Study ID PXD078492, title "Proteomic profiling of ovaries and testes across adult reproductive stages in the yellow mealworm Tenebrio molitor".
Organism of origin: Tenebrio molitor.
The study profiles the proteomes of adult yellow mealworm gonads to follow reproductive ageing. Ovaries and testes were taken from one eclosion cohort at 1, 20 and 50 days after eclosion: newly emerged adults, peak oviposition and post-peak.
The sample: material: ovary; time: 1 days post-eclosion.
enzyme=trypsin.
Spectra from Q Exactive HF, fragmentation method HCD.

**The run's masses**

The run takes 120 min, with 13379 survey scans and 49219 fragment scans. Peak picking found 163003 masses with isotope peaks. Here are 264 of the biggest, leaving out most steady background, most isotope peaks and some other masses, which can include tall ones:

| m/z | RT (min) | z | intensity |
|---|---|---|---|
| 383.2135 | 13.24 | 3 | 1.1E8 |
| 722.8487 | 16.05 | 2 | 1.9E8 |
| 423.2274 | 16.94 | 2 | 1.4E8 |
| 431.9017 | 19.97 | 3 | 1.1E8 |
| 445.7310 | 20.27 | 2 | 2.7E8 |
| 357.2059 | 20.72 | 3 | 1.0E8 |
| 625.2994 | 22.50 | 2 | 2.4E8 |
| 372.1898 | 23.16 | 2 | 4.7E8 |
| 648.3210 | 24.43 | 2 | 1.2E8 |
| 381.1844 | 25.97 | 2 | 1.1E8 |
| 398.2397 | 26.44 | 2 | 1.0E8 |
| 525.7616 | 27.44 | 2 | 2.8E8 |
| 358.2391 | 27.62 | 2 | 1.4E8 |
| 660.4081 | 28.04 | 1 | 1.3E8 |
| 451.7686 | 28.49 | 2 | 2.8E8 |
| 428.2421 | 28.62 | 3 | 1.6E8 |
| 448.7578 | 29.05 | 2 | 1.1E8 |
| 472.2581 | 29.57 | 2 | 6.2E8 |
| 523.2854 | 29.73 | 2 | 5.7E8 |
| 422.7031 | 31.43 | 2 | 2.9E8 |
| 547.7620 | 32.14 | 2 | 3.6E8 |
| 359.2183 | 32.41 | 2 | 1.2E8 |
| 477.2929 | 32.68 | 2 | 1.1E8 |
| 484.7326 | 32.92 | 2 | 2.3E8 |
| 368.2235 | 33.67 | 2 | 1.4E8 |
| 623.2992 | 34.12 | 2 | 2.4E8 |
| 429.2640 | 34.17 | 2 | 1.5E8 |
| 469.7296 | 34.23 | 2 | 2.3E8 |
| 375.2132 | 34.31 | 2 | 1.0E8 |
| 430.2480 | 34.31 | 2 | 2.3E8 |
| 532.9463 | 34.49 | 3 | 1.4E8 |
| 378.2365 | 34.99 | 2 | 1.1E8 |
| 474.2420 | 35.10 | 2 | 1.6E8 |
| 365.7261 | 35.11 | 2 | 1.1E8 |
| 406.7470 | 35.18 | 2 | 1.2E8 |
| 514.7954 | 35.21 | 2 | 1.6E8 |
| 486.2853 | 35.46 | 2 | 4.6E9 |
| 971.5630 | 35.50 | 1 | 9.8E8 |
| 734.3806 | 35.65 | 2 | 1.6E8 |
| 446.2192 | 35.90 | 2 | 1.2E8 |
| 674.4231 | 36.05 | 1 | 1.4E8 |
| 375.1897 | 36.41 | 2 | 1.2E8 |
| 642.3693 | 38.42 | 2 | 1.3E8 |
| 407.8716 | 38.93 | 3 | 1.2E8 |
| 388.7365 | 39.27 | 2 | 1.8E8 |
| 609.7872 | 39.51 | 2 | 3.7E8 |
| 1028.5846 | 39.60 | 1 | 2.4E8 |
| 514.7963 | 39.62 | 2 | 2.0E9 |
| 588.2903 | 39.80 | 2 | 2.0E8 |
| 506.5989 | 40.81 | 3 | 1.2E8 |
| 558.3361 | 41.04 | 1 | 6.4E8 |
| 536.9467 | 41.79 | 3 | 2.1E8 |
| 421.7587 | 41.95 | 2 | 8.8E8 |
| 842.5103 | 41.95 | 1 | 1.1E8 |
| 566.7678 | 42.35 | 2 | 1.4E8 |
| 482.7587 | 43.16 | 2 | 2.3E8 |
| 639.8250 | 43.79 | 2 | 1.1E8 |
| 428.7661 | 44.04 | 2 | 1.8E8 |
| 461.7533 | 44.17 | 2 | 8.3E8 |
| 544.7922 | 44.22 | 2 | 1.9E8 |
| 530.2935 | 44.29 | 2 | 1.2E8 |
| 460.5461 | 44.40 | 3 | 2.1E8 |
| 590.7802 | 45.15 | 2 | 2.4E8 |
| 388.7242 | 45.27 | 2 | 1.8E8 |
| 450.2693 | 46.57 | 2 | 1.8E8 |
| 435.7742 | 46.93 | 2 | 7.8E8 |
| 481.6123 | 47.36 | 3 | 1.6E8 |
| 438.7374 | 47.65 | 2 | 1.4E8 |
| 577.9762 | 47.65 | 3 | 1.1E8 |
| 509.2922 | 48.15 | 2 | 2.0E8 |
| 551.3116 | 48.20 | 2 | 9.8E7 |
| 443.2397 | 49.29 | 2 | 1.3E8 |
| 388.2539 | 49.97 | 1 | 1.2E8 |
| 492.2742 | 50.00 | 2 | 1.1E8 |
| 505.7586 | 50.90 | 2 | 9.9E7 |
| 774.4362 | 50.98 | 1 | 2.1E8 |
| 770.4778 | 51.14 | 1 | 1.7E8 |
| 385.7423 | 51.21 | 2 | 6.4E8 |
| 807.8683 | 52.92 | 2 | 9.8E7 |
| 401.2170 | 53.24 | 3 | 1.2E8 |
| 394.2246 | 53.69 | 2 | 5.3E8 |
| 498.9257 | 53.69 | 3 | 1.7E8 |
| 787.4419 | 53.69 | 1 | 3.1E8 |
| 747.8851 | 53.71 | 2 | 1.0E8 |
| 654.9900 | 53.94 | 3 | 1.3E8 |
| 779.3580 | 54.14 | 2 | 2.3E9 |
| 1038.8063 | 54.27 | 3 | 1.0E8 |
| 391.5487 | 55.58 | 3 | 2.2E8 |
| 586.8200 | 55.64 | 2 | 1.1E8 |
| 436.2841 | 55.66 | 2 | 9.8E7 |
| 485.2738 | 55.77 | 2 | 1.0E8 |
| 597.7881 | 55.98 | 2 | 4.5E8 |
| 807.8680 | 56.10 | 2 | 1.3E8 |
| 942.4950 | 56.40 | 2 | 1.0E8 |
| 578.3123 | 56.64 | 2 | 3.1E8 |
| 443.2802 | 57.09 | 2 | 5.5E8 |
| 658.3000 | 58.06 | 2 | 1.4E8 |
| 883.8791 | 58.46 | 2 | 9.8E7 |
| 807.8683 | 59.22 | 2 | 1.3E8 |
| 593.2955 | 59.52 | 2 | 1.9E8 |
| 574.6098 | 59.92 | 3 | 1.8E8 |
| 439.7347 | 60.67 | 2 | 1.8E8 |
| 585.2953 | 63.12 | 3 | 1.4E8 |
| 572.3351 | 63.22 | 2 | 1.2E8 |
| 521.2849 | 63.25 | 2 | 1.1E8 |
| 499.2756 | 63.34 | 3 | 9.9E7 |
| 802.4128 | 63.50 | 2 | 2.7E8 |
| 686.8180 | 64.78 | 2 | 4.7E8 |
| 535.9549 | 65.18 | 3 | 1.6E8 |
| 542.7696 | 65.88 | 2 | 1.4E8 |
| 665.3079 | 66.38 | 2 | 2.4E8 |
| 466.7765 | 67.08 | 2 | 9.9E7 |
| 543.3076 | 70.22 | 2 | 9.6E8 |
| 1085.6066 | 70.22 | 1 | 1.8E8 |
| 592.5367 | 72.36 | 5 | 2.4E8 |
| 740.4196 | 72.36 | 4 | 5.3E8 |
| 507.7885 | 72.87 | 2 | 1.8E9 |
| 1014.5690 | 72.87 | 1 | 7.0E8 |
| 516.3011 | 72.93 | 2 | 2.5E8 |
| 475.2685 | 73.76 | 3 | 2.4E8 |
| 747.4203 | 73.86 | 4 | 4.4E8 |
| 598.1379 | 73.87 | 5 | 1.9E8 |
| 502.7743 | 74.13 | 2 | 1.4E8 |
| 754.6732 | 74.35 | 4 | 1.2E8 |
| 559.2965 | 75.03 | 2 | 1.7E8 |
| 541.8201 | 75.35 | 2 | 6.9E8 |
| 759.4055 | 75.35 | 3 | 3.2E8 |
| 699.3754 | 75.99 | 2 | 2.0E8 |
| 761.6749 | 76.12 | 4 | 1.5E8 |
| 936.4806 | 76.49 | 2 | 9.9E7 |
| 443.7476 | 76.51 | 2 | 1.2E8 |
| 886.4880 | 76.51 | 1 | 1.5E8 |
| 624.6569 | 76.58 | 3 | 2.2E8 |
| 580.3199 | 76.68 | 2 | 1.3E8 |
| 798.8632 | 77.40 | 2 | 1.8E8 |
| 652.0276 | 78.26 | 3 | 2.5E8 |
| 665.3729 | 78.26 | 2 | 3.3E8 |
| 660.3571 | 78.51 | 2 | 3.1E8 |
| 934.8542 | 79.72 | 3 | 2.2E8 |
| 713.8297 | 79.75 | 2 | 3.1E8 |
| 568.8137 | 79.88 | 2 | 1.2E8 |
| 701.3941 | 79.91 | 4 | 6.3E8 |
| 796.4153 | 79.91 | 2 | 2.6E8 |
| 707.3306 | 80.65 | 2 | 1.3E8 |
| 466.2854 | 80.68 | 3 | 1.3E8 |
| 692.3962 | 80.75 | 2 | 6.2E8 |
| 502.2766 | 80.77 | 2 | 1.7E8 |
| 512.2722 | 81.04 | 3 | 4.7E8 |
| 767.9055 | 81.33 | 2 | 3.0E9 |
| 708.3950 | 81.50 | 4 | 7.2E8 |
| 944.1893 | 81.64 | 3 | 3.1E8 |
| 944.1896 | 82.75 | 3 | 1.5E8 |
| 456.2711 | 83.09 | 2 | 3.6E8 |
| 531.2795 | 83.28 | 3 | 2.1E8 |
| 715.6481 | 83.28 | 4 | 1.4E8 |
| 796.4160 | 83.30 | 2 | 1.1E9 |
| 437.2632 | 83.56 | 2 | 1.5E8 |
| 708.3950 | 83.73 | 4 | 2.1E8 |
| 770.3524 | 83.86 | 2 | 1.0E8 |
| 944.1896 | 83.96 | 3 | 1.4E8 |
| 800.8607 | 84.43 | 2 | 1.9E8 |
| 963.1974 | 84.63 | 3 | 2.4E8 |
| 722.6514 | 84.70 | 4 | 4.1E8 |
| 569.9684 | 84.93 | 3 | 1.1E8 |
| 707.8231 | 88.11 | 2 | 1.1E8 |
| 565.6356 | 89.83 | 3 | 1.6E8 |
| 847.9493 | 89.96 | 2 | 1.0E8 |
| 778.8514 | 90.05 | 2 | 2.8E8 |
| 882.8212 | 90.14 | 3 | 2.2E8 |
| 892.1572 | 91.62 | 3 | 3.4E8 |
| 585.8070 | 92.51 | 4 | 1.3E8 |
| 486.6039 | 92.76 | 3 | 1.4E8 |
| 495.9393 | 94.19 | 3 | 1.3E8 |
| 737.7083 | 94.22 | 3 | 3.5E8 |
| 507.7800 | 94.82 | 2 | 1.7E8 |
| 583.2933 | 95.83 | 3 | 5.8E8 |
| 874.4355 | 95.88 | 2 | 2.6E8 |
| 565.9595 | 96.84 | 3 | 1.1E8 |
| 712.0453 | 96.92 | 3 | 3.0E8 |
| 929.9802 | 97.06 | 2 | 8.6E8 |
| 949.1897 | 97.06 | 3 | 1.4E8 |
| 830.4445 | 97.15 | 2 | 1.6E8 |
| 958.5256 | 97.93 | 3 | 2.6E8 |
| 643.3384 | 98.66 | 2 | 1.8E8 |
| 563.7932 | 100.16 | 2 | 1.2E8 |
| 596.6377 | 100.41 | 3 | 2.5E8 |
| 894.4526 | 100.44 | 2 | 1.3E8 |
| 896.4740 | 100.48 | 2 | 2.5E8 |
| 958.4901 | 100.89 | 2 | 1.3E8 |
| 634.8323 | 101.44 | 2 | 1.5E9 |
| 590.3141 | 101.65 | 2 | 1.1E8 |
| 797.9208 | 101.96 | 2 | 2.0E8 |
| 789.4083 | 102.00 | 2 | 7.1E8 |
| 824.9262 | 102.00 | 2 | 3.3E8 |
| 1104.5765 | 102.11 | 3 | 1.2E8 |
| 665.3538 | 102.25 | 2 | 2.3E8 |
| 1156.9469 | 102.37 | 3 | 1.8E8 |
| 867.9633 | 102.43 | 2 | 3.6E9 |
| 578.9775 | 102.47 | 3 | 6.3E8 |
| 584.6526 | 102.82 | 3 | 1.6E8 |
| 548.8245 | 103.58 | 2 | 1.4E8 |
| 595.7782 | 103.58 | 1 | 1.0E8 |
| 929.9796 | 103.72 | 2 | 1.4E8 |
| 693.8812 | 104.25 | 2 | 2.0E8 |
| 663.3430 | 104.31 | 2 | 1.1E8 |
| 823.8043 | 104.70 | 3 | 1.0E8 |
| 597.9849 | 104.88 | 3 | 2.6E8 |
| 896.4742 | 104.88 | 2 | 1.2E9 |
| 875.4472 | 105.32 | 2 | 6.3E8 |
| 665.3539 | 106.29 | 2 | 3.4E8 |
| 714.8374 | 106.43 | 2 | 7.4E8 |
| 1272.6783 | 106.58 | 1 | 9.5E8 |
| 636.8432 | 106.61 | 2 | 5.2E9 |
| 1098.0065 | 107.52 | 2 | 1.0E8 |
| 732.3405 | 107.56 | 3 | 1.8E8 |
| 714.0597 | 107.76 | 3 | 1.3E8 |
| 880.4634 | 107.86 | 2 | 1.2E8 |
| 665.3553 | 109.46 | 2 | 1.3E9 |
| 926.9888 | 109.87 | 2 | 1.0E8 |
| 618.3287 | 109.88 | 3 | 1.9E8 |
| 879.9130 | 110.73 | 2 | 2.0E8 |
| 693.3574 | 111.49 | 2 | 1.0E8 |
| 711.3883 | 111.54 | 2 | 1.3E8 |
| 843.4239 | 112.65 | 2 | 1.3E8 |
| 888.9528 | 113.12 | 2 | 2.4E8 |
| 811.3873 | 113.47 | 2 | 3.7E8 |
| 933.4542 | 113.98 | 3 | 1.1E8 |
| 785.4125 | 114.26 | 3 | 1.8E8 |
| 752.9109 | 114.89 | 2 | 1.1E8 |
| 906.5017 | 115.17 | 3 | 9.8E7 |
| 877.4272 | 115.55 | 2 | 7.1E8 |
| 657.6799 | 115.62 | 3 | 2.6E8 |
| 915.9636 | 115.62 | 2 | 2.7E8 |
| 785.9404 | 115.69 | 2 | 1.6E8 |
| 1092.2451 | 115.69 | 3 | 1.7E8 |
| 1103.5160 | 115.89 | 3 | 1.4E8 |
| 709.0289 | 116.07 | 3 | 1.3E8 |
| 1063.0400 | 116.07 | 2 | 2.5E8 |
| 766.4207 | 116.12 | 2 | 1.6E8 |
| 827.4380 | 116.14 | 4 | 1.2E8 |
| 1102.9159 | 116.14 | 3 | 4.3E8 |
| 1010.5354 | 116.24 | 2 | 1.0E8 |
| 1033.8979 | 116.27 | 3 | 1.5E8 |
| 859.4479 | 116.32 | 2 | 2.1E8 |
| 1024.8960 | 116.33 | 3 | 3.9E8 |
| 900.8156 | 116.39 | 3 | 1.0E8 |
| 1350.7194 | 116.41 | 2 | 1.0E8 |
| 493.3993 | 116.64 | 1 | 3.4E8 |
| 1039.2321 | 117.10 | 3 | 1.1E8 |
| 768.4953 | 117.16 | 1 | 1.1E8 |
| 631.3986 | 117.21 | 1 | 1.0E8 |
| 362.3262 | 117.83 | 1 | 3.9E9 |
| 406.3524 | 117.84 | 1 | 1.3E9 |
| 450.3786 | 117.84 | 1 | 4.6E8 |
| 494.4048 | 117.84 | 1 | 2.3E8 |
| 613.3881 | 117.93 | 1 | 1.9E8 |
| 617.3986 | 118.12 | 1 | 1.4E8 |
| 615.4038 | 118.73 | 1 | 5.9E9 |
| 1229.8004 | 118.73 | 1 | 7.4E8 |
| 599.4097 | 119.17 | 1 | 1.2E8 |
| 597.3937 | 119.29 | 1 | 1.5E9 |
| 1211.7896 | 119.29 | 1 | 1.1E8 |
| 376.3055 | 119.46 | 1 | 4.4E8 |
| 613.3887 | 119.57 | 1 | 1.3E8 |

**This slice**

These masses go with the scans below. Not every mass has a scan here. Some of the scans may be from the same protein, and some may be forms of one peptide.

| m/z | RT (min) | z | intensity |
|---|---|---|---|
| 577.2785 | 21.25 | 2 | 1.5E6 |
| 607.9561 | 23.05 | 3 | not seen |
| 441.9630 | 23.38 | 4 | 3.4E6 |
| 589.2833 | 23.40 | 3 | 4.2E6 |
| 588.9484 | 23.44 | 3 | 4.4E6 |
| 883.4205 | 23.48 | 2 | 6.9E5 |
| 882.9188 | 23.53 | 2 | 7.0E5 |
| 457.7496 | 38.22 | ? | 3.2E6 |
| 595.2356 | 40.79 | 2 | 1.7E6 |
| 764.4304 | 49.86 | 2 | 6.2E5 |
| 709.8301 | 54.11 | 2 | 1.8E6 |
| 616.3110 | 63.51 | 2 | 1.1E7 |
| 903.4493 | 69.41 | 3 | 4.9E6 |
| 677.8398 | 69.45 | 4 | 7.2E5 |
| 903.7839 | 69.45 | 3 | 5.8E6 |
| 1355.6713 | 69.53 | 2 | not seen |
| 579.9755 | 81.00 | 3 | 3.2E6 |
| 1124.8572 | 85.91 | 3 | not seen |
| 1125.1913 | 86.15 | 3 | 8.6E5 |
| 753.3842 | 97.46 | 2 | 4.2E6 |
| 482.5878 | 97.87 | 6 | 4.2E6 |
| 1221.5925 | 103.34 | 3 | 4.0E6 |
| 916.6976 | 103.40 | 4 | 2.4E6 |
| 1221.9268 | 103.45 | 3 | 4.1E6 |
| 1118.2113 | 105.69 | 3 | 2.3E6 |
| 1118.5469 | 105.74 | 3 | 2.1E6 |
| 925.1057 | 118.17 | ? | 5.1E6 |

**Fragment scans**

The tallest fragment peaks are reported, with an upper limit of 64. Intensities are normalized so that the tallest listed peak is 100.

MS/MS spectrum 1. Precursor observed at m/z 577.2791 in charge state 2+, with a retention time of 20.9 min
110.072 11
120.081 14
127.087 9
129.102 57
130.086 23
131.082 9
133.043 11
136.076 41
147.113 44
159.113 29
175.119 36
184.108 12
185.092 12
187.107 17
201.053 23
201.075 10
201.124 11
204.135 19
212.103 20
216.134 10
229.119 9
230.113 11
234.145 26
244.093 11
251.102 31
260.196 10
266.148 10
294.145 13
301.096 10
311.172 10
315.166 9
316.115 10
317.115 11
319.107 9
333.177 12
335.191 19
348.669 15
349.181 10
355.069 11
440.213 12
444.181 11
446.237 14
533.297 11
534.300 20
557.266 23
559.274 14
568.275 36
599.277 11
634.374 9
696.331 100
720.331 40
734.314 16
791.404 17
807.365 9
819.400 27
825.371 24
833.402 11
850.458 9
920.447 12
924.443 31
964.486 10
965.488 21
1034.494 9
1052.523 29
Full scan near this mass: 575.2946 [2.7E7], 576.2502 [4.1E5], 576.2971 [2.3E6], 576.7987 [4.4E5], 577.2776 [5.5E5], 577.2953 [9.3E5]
Assignment: QTVEPSYSSR
Conf.: firm, 99%
Could also be: n/a
Interpreted peaks: y1 +R (175.119), y3 +SS (349.181), y5 +SY (599.277), y6 +P (696.331), y6(2+) (348.669), y7 +E (825.371), y8 +V (924.443), b2 +QT (230.113), y7-H2O (807.365), b2-H2O (212.103), b3-H2O (311.172), b4-H2O (440.213), parent-H2O(2+) (568.275), imm Y (136.076)

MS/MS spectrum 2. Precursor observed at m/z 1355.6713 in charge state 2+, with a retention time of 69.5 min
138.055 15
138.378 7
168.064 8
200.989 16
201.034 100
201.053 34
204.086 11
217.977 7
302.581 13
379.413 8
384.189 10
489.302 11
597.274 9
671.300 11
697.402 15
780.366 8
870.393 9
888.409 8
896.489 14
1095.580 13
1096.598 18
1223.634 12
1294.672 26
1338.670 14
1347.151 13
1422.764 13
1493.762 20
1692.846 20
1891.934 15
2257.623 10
Assignment: TGGSVSEAQAQAQAQAQAQAQAHLQTK via the M+2 peak
Conf.: good, 90%
Could also be: n/a
Interpreted peaks: y4 (489.302), y6 +AH (697.402), y8 +AQ (896.489), y10 +AQ (1095.580), y11 +Q (1223.634), y12 +A (1294.672), y13 +Q (1422.764), y14 +A (1493.762), y16 +AQ (1692.846), y18 +AQ (1891.934), b10 (888.409), b5-H2O (384.189), b8-H2O (671.300), b10-H2O (870.393)

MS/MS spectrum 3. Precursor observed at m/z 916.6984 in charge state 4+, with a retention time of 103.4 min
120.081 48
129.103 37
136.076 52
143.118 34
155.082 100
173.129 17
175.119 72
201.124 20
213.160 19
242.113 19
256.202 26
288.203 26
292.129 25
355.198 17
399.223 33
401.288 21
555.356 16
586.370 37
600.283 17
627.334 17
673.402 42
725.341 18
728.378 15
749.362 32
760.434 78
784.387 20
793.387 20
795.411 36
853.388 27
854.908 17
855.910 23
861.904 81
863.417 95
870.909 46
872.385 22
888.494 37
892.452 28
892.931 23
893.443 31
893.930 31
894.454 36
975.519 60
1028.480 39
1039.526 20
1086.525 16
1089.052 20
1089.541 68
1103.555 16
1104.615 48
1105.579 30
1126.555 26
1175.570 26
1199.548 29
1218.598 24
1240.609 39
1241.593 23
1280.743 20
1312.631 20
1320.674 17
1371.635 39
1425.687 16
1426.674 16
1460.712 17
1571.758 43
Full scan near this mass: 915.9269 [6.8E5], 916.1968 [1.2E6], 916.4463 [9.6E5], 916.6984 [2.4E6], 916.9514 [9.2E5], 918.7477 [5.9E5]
Assignment: AASVSDHGFGVGGGLQGLSLGNGYGANDQSQSSGQIIR via the M+2 peak
Conf.: good, 85%
Could also be: n/a
Interpreted peaks: y1 +R (175.119), y2 +I (288.203), y3 +I (401.288), y5 +GQ (586.370), y6 +S (673.402), y7 +S (760.434), y8 +Q (888.494), y9 +S (975.519), y11 +DQ (1218.598), y14 +GAN (1460.712), y23(2+) (1175.570), b9 (872.385), b11 +GV (1028.480), b14 +GGG (1199.548), b14(2+) (600.283), b15 +L (1312.631), b17(2+) +QG (749.362), YGA internal (292.129), imm F (120.081), imm Y (136.076)

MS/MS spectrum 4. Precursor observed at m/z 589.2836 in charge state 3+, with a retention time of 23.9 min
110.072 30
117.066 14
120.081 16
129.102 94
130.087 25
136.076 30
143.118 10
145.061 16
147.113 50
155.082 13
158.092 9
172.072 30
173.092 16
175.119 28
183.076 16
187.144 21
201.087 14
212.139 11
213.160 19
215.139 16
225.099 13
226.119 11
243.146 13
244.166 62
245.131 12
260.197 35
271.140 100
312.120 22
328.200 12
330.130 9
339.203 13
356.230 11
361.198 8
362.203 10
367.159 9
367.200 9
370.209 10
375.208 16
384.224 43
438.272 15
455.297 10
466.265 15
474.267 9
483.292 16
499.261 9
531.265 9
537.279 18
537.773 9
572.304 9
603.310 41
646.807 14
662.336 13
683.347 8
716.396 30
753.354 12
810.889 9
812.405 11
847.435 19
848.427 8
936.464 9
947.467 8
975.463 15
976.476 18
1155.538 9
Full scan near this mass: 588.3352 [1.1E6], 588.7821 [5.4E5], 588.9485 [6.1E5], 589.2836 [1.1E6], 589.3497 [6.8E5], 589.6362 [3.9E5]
Assignment: GSSGAIHSTGFTYHSQK via the M+1 peak
Conf.: good, 90%
Could also be: n/a
Interpreted peaks: y1 +K (147.113), y3 +SQ (362.203), y4 +H (499.261), y5 +Y (662.336), y10 (1155.538), y11(2+) +H (646.807), y15(2+) (810.889), b2 +GS (145.061), y1-H2O (129.102), y1-NH3 (130.087), y3-NH3(2+) (173.092), a2 (117.066), imm H (110.072), imm F (120.081), imm Y (136.076)

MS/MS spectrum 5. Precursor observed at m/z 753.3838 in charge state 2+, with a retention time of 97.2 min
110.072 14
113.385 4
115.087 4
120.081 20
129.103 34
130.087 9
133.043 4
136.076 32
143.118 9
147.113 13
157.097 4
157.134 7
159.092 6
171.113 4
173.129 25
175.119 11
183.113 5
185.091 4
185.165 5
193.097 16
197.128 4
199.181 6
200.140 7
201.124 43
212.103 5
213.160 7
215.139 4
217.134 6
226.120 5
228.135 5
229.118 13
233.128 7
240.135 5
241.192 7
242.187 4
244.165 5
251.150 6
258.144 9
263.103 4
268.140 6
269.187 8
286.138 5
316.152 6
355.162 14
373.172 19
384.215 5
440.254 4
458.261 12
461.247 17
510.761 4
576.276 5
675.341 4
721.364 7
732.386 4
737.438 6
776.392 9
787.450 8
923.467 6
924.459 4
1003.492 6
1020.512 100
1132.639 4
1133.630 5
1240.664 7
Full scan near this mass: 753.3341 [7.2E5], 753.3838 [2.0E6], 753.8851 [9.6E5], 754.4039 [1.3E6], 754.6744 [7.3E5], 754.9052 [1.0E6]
Assignment: SLDGIPFTVDATNR
Conf.: firm, 99%
Could also be: n/a
Interpreted peaks: y1 +R (175.119), y4 +ATN (461.247), y5 +D (576.276), y6 +V (675.341), y7 +T (776.392), y8 +F (923.467), y9 +P (1020.512), y9(2+) (510.761), b2 +SL (201.124), b3 +D (316.152), b4 +G (373.172), y9-NH3 (1003.492), b2-H2O (183.113), b4-H2O (355.162), a2 (173.129), GI-CO internal (143.118), GI internal (171.113), LD internal (229.118), LDG internal (286.138), imm F (120.081)

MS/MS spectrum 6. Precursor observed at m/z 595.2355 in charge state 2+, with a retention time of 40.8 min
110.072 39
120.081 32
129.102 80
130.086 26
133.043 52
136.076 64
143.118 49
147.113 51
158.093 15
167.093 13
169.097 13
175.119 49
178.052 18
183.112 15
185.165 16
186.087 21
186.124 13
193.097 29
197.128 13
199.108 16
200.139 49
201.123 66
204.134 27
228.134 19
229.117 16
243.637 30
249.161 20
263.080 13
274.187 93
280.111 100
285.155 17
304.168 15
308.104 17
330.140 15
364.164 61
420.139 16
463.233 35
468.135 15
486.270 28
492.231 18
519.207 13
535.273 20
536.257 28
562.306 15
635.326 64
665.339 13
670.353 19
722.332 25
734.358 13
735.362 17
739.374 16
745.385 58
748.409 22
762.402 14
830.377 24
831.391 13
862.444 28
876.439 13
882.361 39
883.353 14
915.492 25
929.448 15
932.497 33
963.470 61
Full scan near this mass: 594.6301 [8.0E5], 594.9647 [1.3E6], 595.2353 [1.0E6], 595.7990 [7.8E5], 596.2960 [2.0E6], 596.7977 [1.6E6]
Assignment: C[Carbamidomethyl]FC[Carbamidomethyl]C[Carbamidomethyl]VVC[Carbamidomethyl]GK
Conf.: firm, 99%
Could also be: n/a
Interpreted peaks: y1 +K (147.113), y2 +G (204.134), y3 +C[Carbamidomethyl] (364.164), y4 +V (463.233), y5 +V (562.306), y6 +C[Carbamidomethyl] (722.332), y7 +C[Carbamidomethyl] (882.361), b2 +C[Carbamidomethyl]F (308.104), b3 +C[Carbamidomethyl] (468.135), y1-H2O (129.102), y1-NH3 (130.086), y2-H2O (186.124), a1 (133.043), a2 (280.111), C[Carbamidomethyl]C[Carbamidomethyl]V internal (420.139), C[Carbamidomethyl]C[Carbamidomethyl]VV internal (519.207), imm F (120.081)

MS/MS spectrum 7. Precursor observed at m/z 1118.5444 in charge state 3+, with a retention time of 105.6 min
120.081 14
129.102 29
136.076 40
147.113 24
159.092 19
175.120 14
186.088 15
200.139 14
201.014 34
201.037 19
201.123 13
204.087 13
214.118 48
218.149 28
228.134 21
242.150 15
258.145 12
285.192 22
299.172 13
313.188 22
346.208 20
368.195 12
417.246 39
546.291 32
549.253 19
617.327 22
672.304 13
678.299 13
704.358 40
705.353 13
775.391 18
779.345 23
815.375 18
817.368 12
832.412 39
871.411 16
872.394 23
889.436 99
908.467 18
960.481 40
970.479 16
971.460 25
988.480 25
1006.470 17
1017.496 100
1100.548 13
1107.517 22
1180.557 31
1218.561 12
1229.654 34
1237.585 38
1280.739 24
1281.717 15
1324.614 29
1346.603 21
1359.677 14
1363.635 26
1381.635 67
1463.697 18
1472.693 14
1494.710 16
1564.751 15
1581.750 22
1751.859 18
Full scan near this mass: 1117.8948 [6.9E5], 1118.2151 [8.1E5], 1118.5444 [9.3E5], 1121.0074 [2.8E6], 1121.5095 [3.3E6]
Assignment: AAAVSNNGFGVGEANLQGLSLGSGYGAGGASAEAQAK via the M+2 peak
Conf.: fair, 80%
Could also be: AAAVSNNGFGVGEAN[Deamidated]LQGLSLGSGYGAGGASAEAQAK via the M+1 peak - speculative, 10%
Interpreted peaks (first sequence): y1 +K (147.113), y2 +A (218.149), y3 +Q (346.208), y4 +A (417.246), y5 +E (546.291), y6 +A (617.327), y7 +S (704.358), y8 +A (775.391), y9 +G (832.412), y10 +G (889.436), y11 +A (960.481), y12 +G (1017.496), y13 +Y (1180.557), y14 +G (1237.585), y15 +S (1324.614), y16 +G (1381.635), y17 +L (1494.710), y18 +S (1581.750), y20 +GL (1751.859), b3 +AAA (214.118), b4 +V (313.188), b11 (988.480), y1-H2O (129.102), y2-H2O (200.139), y2-NH3 (201.123), y16-H2O (1363.635), b9-NH3 (815.375), b10-H2O (871.411), b10-NH3 (872.394), b11-H2O (970.479), b11-NH3 (971.460), a4 (285.192), AN internal (186.088), NL internal (228.134), LQ internal (242.150), AVS internal (258.145), ANL internal (299.172), imm F (120.081), imm Y (136.076)

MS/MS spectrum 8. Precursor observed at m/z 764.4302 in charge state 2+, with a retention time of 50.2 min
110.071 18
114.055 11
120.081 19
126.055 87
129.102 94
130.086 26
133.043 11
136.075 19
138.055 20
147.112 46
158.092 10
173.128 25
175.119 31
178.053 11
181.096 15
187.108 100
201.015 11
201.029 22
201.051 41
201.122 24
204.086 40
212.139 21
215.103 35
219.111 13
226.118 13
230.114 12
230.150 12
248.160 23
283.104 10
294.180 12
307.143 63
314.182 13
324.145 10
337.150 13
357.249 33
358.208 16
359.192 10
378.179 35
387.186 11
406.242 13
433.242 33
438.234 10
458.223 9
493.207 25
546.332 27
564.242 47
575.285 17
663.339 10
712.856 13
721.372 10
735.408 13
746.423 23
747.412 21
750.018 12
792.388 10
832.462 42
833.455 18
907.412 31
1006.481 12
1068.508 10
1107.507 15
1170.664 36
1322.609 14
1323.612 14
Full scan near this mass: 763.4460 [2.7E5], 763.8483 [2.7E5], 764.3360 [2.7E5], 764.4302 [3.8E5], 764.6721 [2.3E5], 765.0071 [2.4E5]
Assignment: KTQPQIPQSYPLK
Conf.: fair, 80%
Could also be: n/a
Interpreted peaks: y1 +K (147.112), y3 +PL (357.249), y6 +QSY (735.408), y7 +P (832.462), y10 +PQI (1170.664), b2 +KT (230.150), b3 +Q (358.208), y1-H2O (129.102), y1-NH3 (130.086), b2-H2O (212.139), b4-NH3 (438.234), imm Y (136.075)

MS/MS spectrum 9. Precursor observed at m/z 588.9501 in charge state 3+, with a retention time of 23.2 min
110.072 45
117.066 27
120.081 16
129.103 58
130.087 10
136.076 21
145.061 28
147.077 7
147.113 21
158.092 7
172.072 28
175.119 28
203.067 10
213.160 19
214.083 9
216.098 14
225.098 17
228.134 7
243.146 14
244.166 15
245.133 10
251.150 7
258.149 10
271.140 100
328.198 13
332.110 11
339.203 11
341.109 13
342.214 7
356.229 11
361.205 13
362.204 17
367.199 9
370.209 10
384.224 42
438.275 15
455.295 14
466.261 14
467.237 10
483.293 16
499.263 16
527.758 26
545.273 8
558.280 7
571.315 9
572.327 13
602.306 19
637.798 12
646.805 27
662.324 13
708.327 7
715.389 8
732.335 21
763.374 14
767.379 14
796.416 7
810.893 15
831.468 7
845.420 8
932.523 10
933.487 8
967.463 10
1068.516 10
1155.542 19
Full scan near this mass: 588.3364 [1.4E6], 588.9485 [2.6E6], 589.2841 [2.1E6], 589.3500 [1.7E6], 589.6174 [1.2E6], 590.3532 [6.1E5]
Assignment: GSSGAIHSTGFTYHSQK
Conf.: firm, 99%
Could also be: n/a
Interpreted peaks: y1 +K (147.113), y3 +SQ (362.204), y4 +H (499.263), y5 +Y (662.324), y6 +T (763.374), y8 +GF (967.463), y9 +T (1068.516), y10 +S (1155.542), y11(2+) +H (646.805), y14(2+) +GAI (767.379), y15(2+) +S (810.893), b2 +GS (145.061), y1-H2O (129.103), y1-NH3 (130.087), y11-H2O(2+) (637.798), b3-H2O (214.083), a2 (117.066), SGA internal (216.098), imm H (110.072), imm F (120.081), imm Y (136.076)

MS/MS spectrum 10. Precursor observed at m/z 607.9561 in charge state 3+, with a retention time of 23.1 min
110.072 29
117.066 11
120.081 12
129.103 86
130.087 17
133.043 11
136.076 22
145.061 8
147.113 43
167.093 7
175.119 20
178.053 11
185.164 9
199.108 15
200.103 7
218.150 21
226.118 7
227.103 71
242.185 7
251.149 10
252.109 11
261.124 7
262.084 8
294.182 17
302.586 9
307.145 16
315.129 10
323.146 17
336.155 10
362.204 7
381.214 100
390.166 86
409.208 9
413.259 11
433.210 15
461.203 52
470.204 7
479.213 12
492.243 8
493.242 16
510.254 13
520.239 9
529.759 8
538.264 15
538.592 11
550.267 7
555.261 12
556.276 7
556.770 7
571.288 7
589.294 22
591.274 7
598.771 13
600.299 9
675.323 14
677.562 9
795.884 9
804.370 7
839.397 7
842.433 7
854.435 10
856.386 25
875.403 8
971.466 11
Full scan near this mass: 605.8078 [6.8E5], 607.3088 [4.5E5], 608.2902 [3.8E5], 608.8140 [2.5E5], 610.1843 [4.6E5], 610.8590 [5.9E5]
Assignment: GSSGAIHSTGFTYH[Carbamidomethyl]SQK
Conf.: speculative, 35%
Could also be: n/a
Interpreted peaks: y1 +K (147.113), y3 +SQ (362.204), y4 +H[Carbamidomethyl] (556.276), y11(2+) (675.323), y14(2+) +GAI (795.884), y15(2+) +S (839.397), b2 +GS (145.061), y1-H2O (129.103), y1-NH3 (130.087), y4-H2O (538.264), a2 (117.066), imm H (110.072), imm F (120.081), imm Y (136.076)

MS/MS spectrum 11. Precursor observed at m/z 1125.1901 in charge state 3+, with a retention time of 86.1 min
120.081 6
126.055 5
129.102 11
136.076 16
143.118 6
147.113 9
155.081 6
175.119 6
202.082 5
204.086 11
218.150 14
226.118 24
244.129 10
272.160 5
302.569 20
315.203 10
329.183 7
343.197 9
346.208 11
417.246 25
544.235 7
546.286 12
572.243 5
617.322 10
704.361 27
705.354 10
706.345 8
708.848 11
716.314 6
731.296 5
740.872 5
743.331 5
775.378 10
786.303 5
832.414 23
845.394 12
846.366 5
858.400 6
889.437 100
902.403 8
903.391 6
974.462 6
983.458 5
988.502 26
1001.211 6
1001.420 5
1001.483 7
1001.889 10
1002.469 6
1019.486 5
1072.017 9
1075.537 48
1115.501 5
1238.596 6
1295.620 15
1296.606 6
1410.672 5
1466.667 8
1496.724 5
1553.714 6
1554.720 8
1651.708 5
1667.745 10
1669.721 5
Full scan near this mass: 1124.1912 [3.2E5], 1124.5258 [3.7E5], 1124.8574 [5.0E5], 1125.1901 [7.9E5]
Assignment: ATAVSDNGFGVGGGNTQGINSGNGYSVGGASAEAQAK via the M+3 peak
Conf.: fair, 75%
Could also be: ATAVSDNGFGVGGGN[Deamidated]TQGINSGNGYSVGGASAEAQAK via the M+2 peak - speculative, 15%
Interpreted peaks (first sequence): y1 +K (147.113), y2 +A (218.150), y3 +Q (346.208), y4 +A (417.246), y5 +E (546.286), y6 +A (617.322), y7 +S (704.361), y9 +GA (832.414), y10 +G (889.437), y11 +V (988.502), y12 +S (1075.537), y13 +Y (1238.596), y14 +G (1295.620), y17 +SGN (1553.714), y18 +N (1667.745), y21(2+) +QGI (983.458), b3 +ATA (244.129), b4 +V (343.197), b8 (716.314), b11 +FGV (1019.486), y1-H2O (129.102), y3-NH3 (329.183), y21-H2O(2+) (974.462), b2-H2O (155.081), b3-H2O (226.118), b9-NH3 (846.366), b10-H2O (902.403), b10-NH3 (903.391), b13-H2O (1115.501), a4 (315.203), NS internal (202.082), TAV internal (272.160), imm F (120.081), imm Y (136.076), y17 isotope (1554.720)

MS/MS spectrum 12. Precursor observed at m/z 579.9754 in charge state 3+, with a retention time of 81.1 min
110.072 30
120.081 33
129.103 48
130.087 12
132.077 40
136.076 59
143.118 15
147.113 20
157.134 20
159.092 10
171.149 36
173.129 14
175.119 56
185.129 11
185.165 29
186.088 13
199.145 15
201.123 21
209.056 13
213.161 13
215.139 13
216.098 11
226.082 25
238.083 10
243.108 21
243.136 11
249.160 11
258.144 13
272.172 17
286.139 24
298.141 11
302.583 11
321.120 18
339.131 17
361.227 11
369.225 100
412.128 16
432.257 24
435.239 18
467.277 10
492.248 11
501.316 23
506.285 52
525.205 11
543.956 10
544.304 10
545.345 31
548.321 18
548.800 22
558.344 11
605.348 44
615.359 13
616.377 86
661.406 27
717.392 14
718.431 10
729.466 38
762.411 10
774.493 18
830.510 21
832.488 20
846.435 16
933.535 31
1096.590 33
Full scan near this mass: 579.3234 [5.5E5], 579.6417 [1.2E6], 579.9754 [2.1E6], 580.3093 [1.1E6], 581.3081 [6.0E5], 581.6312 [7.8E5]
Assignment: NQDGLIYTNLVHPPR via the M+1 peak
Conf.: firm, 99%
Could also be: n/a
Interpreted peaks: y1 +R (175.119), y2 +P (272.172), y3 +P (369.225), y4 +H (506.285), y5 +V (605.348), y6 +L (718.431), y7 +N (832.488), y8 +T (933.535), y9 +Y (1096.590), y9(2+) (548.800), b2 +NQ (243.108), b2-NH3 (226.082), DGL internal (286.139), IYTN internal (492.248), imm H (110.072), imm Y (136.076)

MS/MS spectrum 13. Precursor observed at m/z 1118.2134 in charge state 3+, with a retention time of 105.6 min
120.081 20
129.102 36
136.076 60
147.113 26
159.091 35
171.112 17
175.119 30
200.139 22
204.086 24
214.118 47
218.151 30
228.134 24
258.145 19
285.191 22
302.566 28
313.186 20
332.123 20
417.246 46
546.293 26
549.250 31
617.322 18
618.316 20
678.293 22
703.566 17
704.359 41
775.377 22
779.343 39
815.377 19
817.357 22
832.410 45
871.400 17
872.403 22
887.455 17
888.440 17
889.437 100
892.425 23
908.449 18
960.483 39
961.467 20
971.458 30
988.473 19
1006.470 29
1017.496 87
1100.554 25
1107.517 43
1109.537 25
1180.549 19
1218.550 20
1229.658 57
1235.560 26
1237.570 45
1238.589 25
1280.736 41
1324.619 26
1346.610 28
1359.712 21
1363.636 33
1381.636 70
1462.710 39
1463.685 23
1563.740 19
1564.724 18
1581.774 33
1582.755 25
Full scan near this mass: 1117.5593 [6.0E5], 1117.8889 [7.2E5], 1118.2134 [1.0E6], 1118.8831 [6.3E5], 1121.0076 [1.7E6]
Assignment: AAAVSNNGFGVGEANLQGLSLGSGYGAGGASAEAQAK via the M+1 peak
Conf.: good, 95%
Could also be: n/a
Interpreted peaks: y1 +K (147.113), y2 +A (218.151), y4 +AQ (417.246), y5 +E (546.293), y6 +A (617.322), y7 +S (704.359), y10 +GGA (889.437), y11 +A (960.483), y12 +G (1017.496), y13 +Y (1180.549), y14 +G (1237.570), y15 +S (1324.619), y16 +G (1381.636), y18 +SL (1581.774), b3 +AAA (214.118), b4 +V (313.186), b9 (832.410), b11 +GV (988.473), y1-H2O (129.102), y2-H2O (200.139), y16-H2O (1363.636), y18-H2O (1563.740), y18-NH3 (1564.724), b9-NH3 (815.377), b10-H2O (871.400), b10-NH3 (872.403), b11-NH3 (971.458), b17-H2O (1582.755), a4 (285.191), AV internal (171.112), NL internal (228.134), AVS internal (258.145), imm F (120.081), imm Y (136.076)

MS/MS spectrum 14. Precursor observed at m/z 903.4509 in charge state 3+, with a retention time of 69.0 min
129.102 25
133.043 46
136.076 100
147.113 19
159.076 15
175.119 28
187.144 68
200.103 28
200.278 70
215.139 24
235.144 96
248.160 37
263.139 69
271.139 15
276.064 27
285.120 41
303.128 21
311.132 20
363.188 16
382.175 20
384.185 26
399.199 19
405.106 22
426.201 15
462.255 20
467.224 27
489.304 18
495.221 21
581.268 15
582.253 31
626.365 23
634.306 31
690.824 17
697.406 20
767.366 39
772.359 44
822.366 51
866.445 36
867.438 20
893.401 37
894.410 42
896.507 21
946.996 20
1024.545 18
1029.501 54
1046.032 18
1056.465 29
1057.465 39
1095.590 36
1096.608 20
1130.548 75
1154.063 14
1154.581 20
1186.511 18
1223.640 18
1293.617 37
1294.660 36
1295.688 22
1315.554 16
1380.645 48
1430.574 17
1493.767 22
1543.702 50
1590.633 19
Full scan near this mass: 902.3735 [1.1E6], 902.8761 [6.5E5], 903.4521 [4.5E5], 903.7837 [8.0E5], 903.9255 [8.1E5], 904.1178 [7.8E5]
Assignment: TGGSVSEAQAQAQAQAQAQAQAHLQTK
Conf.: firm, 99%
Could also be: n/a
Interpreted peaks: y1 +K (147.113), y2 +T (248.160), y4 +LQ (489.304), y5 +H (626.365), y6 +A (697.406), y8 +AQ (896.507), y9 +Q (1024.545), y10 +A (1095.590), y11 +Q (1223.640), y12 +A (1294.660), y14 +AQ (1493.767), y20(2+) (1046.032), y22(2+) +SE (1154.063), b2 +TG (159.076), b4 +GS (303.128), y1-H2O (129.102), b4-H2O (285.120), b5-H2O (384.185)

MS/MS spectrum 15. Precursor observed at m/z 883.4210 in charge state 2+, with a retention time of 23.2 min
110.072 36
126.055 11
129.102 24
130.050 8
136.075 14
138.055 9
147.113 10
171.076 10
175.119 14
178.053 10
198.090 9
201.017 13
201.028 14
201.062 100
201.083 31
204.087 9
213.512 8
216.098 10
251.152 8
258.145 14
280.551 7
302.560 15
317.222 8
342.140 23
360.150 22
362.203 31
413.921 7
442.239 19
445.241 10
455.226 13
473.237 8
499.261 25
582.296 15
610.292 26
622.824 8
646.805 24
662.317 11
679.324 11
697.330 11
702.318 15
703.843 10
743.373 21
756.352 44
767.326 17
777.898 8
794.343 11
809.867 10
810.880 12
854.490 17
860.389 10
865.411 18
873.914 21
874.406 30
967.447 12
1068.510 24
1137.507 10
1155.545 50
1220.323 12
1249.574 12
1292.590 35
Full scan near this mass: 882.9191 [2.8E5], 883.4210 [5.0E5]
Assignment: GSSGAIHSTGFTYHSQK via the M+1 peak
Conf.: firm, 99%
Could also be: n/a
Interpreted peaks: y1 +K (147.113), y3 +SQ (362.203), y4 +H (499.261), y5 +Y (662.317), y8 +GFT (967.447), y9 +T (1068.510), y10 +S (1155.545), y11 +H (1292.590), y11(2+) (646.805), y15(2+) (810.880), b5 (360.150), b6 +I (473.237), b7 +H (610.292), b8 +S (697.330), b14(2+) (702.318), b16(2+) +SQ (809.867), y1-H2O (129.102), y2-NH3 (258.145), b5-H2O (342.140), b6-H2O (455.226), b8-H2O (679.324), a6 (445.241), a7 (582.296), parent-H2O(2+) (873.914), parent-NH3(2+) (874.406), SQ internal (216.098), imm H (110.072), imm Y (136.075)

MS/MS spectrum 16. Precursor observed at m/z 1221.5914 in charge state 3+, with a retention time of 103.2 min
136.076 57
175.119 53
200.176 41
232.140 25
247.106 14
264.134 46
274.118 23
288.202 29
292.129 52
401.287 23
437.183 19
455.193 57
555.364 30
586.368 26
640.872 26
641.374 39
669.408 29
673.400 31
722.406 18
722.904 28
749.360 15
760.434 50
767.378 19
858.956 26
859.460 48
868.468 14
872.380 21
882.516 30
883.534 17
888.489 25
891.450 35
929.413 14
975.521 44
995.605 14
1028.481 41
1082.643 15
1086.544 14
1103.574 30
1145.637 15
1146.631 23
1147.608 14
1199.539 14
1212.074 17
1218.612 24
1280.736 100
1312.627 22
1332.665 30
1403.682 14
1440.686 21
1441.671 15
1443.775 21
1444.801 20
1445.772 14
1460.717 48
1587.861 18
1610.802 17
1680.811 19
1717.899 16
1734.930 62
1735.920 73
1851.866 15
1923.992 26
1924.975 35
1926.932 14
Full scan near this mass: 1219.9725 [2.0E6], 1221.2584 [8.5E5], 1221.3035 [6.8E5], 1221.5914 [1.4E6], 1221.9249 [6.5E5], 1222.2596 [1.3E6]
Assignment: AASVSDHGFGVGGGLQGLSLGNGYGANDQSQSSGQIIR via the M+1 peak
Conf.: good, 95%
Could also be: n/a
Interpreted peaks: y1 +R (175.119), y2 +I (288.202), y3 +I (401.287), y5 +GQ (586.368), y6 +S (673.400), y7 +S (760.434), y8 +Q (888.489), y9 +S (975.521), y10 +Q (1103.574), y11 +D (1218.612), y12 +N (1332.665), y13 +A (1403.682), y14 +G (1460.717), y16 +GY (1680.811), y18 +GN (1851.866), b9 (872.380), b10 +G (929.413), b11 +V (1028.481), b14 +GGG (1199.539), b15 +L (1312.627), b16 +Q (1440.686), b17(2+) +G (749.360), b18 +L (1610.802), y10-NH3 (1086.544), YGA internal (292.129), imm Y (136.076)

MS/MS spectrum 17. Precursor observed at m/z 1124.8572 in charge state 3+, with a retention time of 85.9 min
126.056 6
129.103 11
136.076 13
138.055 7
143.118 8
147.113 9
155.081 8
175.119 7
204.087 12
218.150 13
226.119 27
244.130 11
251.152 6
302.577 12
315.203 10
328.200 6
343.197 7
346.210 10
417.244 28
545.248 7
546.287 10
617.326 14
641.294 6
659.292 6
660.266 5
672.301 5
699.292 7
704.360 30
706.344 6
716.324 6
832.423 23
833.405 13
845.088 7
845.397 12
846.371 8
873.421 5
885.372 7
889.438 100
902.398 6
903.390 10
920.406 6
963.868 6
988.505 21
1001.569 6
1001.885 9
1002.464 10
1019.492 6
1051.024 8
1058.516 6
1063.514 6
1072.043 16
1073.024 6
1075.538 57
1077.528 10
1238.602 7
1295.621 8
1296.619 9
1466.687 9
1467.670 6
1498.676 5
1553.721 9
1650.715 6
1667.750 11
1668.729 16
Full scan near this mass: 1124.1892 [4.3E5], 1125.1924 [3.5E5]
Assignment: ATAVSDNGFGVGGGNTQGINSGNGYSVGGASAEAQAK via the M+2 peak
Conf.: good, 90%
Could also be: n/a
Interpreted peaks: y1 +K (147.113), y2 +A (218.150), y3 +Q (346.210), y4 +A (417.244), y5 +E (546.287), y6 +A (617.326), y7 +S (704.360), y9 +GA (832.423), y10 +G (889.438), y11 +V (988.505), y12 +S (1075.538), y13 +Y (1238.602), y14 +G (1295.621), y16 +GN (1466.687), y17 +S (1553.721), y18 +N (1667.750), b3 +ATA (244.130), b4 +V (343.197), b6 +SD (545.248), b7 +N (659.292), b8 +G (716.324), b10 +FG (920.406), b11 +V (1019.492), y1-H2O (129.103), y3-H2O (328.200), y12-NH3 (1058.516), y18-NH3 (1650.715), b2-H2O (155.081), b3-H2O (226.119), b7-H2O (641.294), b8-NH3 (699.292), b9-NH3 (846.371), b10-H2O (902.398), b10-NH3 (903.390), b11-NH3 (1002.464), a4 (315.203), imm Y (136.076), y14 isotope (1296.619)

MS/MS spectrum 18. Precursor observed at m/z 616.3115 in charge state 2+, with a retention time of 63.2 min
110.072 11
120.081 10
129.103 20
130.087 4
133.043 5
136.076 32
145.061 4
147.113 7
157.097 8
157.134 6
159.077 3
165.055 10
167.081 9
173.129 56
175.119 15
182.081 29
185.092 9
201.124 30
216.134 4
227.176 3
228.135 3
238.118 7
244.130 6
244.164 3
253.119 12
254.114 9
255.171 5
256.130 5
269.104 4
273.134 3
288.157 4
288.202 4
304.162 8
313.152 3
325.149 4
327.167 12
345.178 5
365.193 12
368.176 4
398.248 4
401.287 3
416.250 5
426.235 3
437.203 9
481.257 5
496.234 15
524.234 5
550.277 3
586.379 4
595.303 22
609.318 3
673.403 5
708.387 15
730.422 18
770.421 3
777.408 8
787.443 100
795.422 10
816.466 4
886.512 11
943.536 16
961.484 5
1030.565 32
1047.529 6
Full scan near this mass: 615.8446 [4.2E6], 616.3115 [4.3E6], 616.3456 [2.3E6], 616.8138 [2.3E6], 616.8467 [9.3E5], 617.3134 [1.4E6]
Assignment: VQHMVISPSAY
Conf.: firm, 99%
Could also be: n/a
Interpreted peaks: y1 +Y (182.081), y2 +A (253.119), y4 +PS (437.203), y5 +S (524.234), b2 +VQ (228.135), b3 +H (365.193), b4 +M (496.234), b5 +V (595.303), b6 +I (708.387), b7 +S (795.422), b7-H2O (777.408), PSA-H2O internal (238.118), PSA internal (256.130), HMV internal (368.176), HMVI internal (481.257), imm H (110.072), imm Y (136.076)

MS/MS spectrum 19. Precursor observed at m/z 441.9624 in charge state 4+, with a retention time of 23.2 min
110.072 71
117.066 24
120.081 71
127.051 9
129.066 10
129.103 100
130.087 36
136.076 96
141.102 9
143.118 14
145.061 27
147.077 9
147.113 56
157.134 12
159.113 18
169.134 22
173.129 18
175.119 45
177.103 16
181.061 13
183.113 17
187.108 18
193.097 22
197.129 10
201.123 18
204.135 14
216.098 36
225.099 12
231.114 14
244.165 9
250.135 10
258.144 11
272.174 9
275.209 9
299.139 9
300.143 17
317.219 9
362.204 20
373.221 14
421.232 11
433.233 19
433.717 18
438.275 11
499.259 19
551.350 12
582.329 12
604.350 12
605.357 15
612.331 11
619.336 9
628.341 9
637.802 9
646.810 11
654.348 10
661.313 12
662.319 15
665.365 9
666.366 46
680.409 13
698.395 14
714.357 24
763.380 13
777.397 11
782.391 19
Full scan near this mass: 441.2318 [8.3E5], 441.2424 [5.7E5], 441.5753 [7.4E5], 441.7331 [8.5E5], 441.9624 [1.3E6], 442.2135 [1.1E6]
The same neutral mass as scan 9, in a different charge state and at about the same time. Shared peaks include scan 9's b2, y1, y3, y4, y5, y6 and y11(2+).
Assignment: GSSGAIHSTGFTYHSQK
Conf.: good, 90%
Could also be: n/a
Interpreted peaks: y1 +K (147.113), y3 +SQ (362.204), y4 +H (499.259), y4(2+) (250.135), y5 +Y (662.319), y6 +T (763.380), y11(2+) (646.810), b2 +GS (145.061), y1-H2O (129.103), y1-NH3 (130.087), y2-NH3 (258.144), y11-H2O(2+) (637.802), b2-H2O (127.051), a2 (117.066), SGA internal (216.098), imm H (110.072), imm F (120.081), imm Y (136.076)

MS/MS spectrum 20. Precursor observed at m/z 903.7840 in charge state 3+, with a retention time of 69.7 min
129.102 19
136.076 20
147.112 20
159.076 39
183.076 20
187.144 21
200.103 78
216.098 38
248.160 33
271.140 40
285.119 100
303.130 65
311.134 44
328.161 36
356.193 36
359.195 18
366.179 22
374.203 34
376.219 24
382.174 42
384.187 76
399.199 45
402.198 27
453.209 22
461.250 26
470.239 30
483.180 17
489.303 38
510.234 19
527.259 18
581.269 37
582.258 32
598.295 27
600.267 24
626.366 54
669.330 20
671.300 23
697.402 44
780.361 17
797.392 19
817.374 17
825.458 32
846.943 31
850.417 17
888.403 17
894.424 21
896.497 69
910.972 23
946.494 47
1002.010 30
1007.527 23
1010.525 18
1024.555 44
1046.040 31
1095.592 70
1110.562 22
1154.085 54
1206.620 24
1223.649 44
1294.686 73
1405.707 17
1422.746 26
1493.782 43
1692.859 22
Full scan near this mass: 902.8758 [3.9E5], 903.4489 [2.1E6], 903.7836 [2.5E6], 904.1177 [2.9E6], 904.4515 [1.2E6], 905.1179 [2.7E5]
Assignment: TGGSVSEAQAQAQAQAQAQAQAHLQTK via the M+1 peak
Conf.: firm, 99%
Could also be: n/a
Interpreted peaks: y1 +K (147.112), y2 +T (248.160), y3 +Q (376.219), y4 +L (489.303), y5 +H (626.366), y6 +A (697.402), y7 +Q (825.458), y8 +A (896.497), y9 +Q (1024.555), y10 +A (1095.592), y11 +Q (1223.649), y12 +A (1294.686), y13 +Q (1422.746), y14 +A (1493.782), y16(2+) +AQ (846.943), y17(2+) +Q (910.972), y18(2+) +A (946.494), y19(2+) +Q (1010.525), y20(2+) +A (1046.040), y21(2+) +E (1110.562), y22(2+) +S (1154.085), b2 +TG (159.076), b3 +G (216.098), b4 +S (303.130), b5 +V (402.198), b9 (817.374), b10 +A (888.403), y1-H2O (129.102), y3-NH3 (359.195), y9-NH3 (1007.527), y11-NH3 (1206.620), y13-NH3 (1405.707), y19-NH3(2+) (1002.010), b4-H2O (285.119), b5-H2O (384.187), b7-H2O (600.267), b8-H2O (671.300), a5 (374.203), AQ internal (200.103), AQA internal (271.140), QAQ internal (328.161), AQAQ internal (399.199)

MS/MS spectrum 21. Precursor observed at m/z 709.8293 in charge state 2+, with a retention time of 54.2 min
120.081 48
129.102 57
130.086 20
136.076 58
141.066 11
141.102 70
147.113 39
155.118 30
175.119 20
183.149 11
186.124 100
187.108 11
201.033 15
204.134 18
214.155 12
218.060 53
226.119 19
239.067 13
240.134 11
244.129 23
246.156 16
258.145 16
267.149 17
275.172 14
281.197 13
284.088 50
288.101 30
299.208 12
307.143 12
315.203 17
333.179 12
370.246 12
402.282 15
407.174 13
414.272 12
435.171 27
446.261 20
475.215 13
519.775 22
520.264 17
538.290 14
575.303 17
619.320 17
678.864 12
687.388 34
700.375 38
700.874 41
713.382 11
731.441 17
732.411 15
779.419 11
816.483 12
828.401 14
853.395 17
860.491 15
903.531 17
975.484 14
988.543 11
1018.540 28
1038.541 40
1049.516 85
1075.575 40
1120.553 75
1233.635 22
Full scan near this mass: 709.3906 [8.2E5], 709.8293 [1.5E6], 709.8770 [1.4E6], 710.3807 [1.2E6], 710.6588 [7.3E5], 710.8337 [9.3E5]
Assignment: GC[Carbamidomethyl]YPLDGHVLC[Carbamidomethyl]K
Conf.: firm, 99%
Could also be: n/a
Interpreted peaks: y1 +K (147.113), y2 +C[Carbamidomethyl] (307.143), y6 (713.382), y7 +D (828.401), y9 +PL (1038.541), y9(2+) (519.775), b2 +GC[Carbamidomethyl] (218.060), y1-H2O (129.102), y1-NH3 (130.086), imm Y (136.076)

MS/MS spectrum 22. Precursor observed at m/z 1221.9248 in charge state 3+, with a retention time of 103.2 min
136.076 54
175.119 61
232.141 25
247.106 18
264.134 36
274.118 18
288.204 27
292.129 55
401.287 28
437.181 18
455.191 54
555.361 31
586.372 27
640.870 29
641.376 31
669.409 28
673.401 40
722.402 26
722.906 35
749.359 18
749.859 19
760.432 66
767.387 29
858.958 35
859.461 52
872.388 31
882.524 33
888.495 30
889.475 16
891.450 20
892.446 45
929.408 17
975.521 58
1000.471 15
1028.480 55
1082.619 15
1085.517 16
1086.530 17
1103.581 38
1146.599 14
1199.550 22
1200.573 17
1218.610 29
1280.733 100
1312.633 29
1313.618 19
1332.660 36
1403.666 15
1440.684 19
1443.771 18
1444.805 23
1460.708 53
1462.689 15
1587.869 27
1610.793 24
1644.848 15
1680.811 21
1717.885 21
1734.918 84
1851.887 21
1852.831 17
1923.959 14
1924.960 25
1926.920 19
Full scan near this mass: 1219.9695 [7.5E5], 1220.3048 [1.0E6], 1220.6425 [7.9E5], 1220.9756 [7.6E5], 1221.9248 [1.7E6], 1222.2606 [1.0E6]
Assignment: AASVSDHGFGVGGGLQGLSLGNGYGANDQSQSSGQIIR via the M+2 peak
Conf.: tentative, 50%
Could also be: AASVSDHGFGVGGGLQGLSLGN[Deamidated]GYGANDQSQSSGQIIR via the M+1 peak - tentative, 50%
Interpreted peaks (first sequence): y1 +R (175.119), y2 +I (288.204), y3 +I (401.287), y5 +GQ (586.372), y6 +S (673.401), y7 +S (760.432), y8 +Q (888.495), y9 +S (975.521), y10 +Q (1103.581), y11 +D (1218.610), y12 +N (1332.660), y13 +A (1403.666), y14 +G (1460.708), y16 +GY (1680.811), y18 +GN (1851.887), b9 (872.388), b10 +G (929.408), b11 +V (1028.480), b12 +G (1085.517), b14 +GG (1199.550), b15 +L (1312.633), b16 +Q (1440.684), b17(2+) +G (749.359), b18 +L (1610.793), YGA internal (292.129), imm Y (136.076), b17(2+) isotope (749.859)

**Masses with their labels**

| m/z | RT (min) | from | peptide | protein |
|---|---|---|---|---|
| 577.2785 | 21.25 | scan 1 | QTVEPSYSSR | LIM zinc-binding domain-containing protein (A0A8J6H763) |
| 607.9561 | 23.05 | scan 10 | GSSGAIHSTGFTYH[Carbamidomethyl]SQK (only a guess) | Fibroin heavy chain-like (A0A8J6LG41), if the peptide is right |
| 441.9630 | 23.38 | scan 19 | GSSGAIHSTGFTYHSQK | Fibroin heavy chain-like (A0A8J6LG41) |
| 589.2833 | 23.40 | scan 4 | GSSGAIHSTGFTYHSQK via the M+1 peak | Fibroin heavy chain-like (A0A8J6LG41) |
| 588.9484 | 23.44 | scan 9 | GSSGAIHSTGFTYHSQK | Fibroin heavy chain-like (A0A8J6LG41) |
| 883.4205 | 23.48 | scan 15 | GSSGAIHSTGFTYHSQK via the M+1 peak | Fibroin heavy chain-like (A0A8J6LG41) |
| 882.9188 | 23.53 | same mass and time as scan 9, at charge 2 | GSSGAIHSTGFTYHSQK | Fibroin heavy chain-like (A0A8J6LG41) |
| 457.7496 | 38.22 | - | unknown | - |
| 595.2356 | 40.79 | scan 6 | C[Carbamidomethyl]FC[Carbamidomethyl]C[Carbamidomethyl]VVC[Carbamidomethyl]GK | LIM zinc-binding domain-containing protein (A0A8J6H763) |
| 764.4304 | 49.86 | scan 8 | KTQPQIPQSYPLK (uncertain) | LIM zinc-binding domain-containing protein (A0A8J6H763), if the peptide is right |
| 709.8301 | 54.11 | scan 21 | GC[Carbamidomethyl]YPLDGHVLC[Carbamidomethyl]K | LIM zinc-binding domain-containing protein (A0A8J6H763) |
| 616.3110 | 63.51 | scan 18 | VQHMVISPSAY | Fibroin heavy chain-like (A0A8J6LG41) |
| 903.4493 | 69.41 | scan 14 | TGGSVSEAQAQAQAQAQAQAQAHLQTK | Fibroin heavy chain-like (A0A8J6LG41) |
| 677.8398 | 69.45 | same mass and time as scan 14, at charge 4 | TGGSVSEAQAQAQAQAQAQAQAHLQTK | Fibroin heavy chain-like (A0A8J6LG41) |
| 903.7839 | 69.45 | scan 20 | TGGSVSEAQAQAQAQAQAQAQAHLQTK via the M+1 peak | Fibroin heavy chain-like (A0A8J6LG41) |
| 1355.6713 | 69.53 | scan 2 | TGGSVSEAQAQAQAQAQAQAQAHLQTK via the M+2 peak | Fibroin heavy chain-like (A0A8J6LG41) |
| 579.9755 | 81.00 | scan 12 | NQDGLIYTNLVHPPR via the M+1 peak | LIM zinc-binding domain-containing protein (A0A8J6H763) |
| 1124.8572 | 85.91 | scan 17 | ATAVSDNGFGVGGGNTQGINSGNGYSVGGASAEAQAK via the M+2 peak | Fibroin heavy chain-like (A0A8J6LG41) |
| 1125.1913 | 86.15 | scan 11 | ATAVSDNGFGVGGGNTQGINSGNGYSVGGASAEAQAK via the M+3 peak (uncertain) | Fibroin heavy chain-like (A0A8J6LG41) |
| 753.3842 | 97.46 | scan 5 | SLDGIPFTVDATNR | LIM zinc-binding domain-containing protein (A0A8J6H763) |
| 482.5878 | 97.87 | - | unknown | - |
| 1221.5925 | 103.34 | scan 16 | AASVSDHGFGVGGGLQGLSLGNGYGANDQSQSSGQIIR via the M+1 peak | Fibroin heavy chain-like (A0A8J6LG41) |
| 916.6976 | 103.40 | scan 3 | AASVSDHGFGVGGGLQGLSLGNGYGANDQSQSSGQIIR via the M+2 peak | Fibroin heavy chain-like (A0A8J6LG41) |
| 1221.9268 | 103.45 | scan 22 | AASVSDHGFGVGGGLQGLSLGNGYGANDQSQSSGQIIR via the M+2 peak (uncertain) | Fibroin heavy chain-like (A0A8J6LG41) |
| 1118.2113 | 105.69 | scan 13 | AAAVSNNGFGVGEANLQGLSLGSGYGAGGASAEAQAK via the M+1 peak | Fibroin heavy chain-like (A0A8J6LG41) |
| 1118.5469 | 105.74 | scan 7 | AAAVSNNGFGVGEANLQGLSLGSGYGAGGASAEAQAK via the M+2 peak (uncertain) | Fibroin heavy chain-like (A0A8J6LG41) |
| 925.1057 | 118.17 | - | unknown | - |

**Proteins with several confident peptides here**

- Scans 1, 5, 6, 12 and 21: 5 peptides of LIM zinc-binding domain-containing protein (GEV33_013666, A0A8J6H763). These scans cover residues 55-64, 130-144, 413-435 and 498-509 of its 527 residues. Scan 8 may belong here too.
- Scans 2, 3, 4, 7, 9, 11, 13, 14, 15, 16, 17, 18, 19, 20 and 22: 6 peptides of Fibroin heavy chain-like (GEV33_004726, A0A8J6LG41). These scans cover residues 857-995, 1199-1215 and 1226-1236 of its 1236 residues. Scan 10 may belong here too.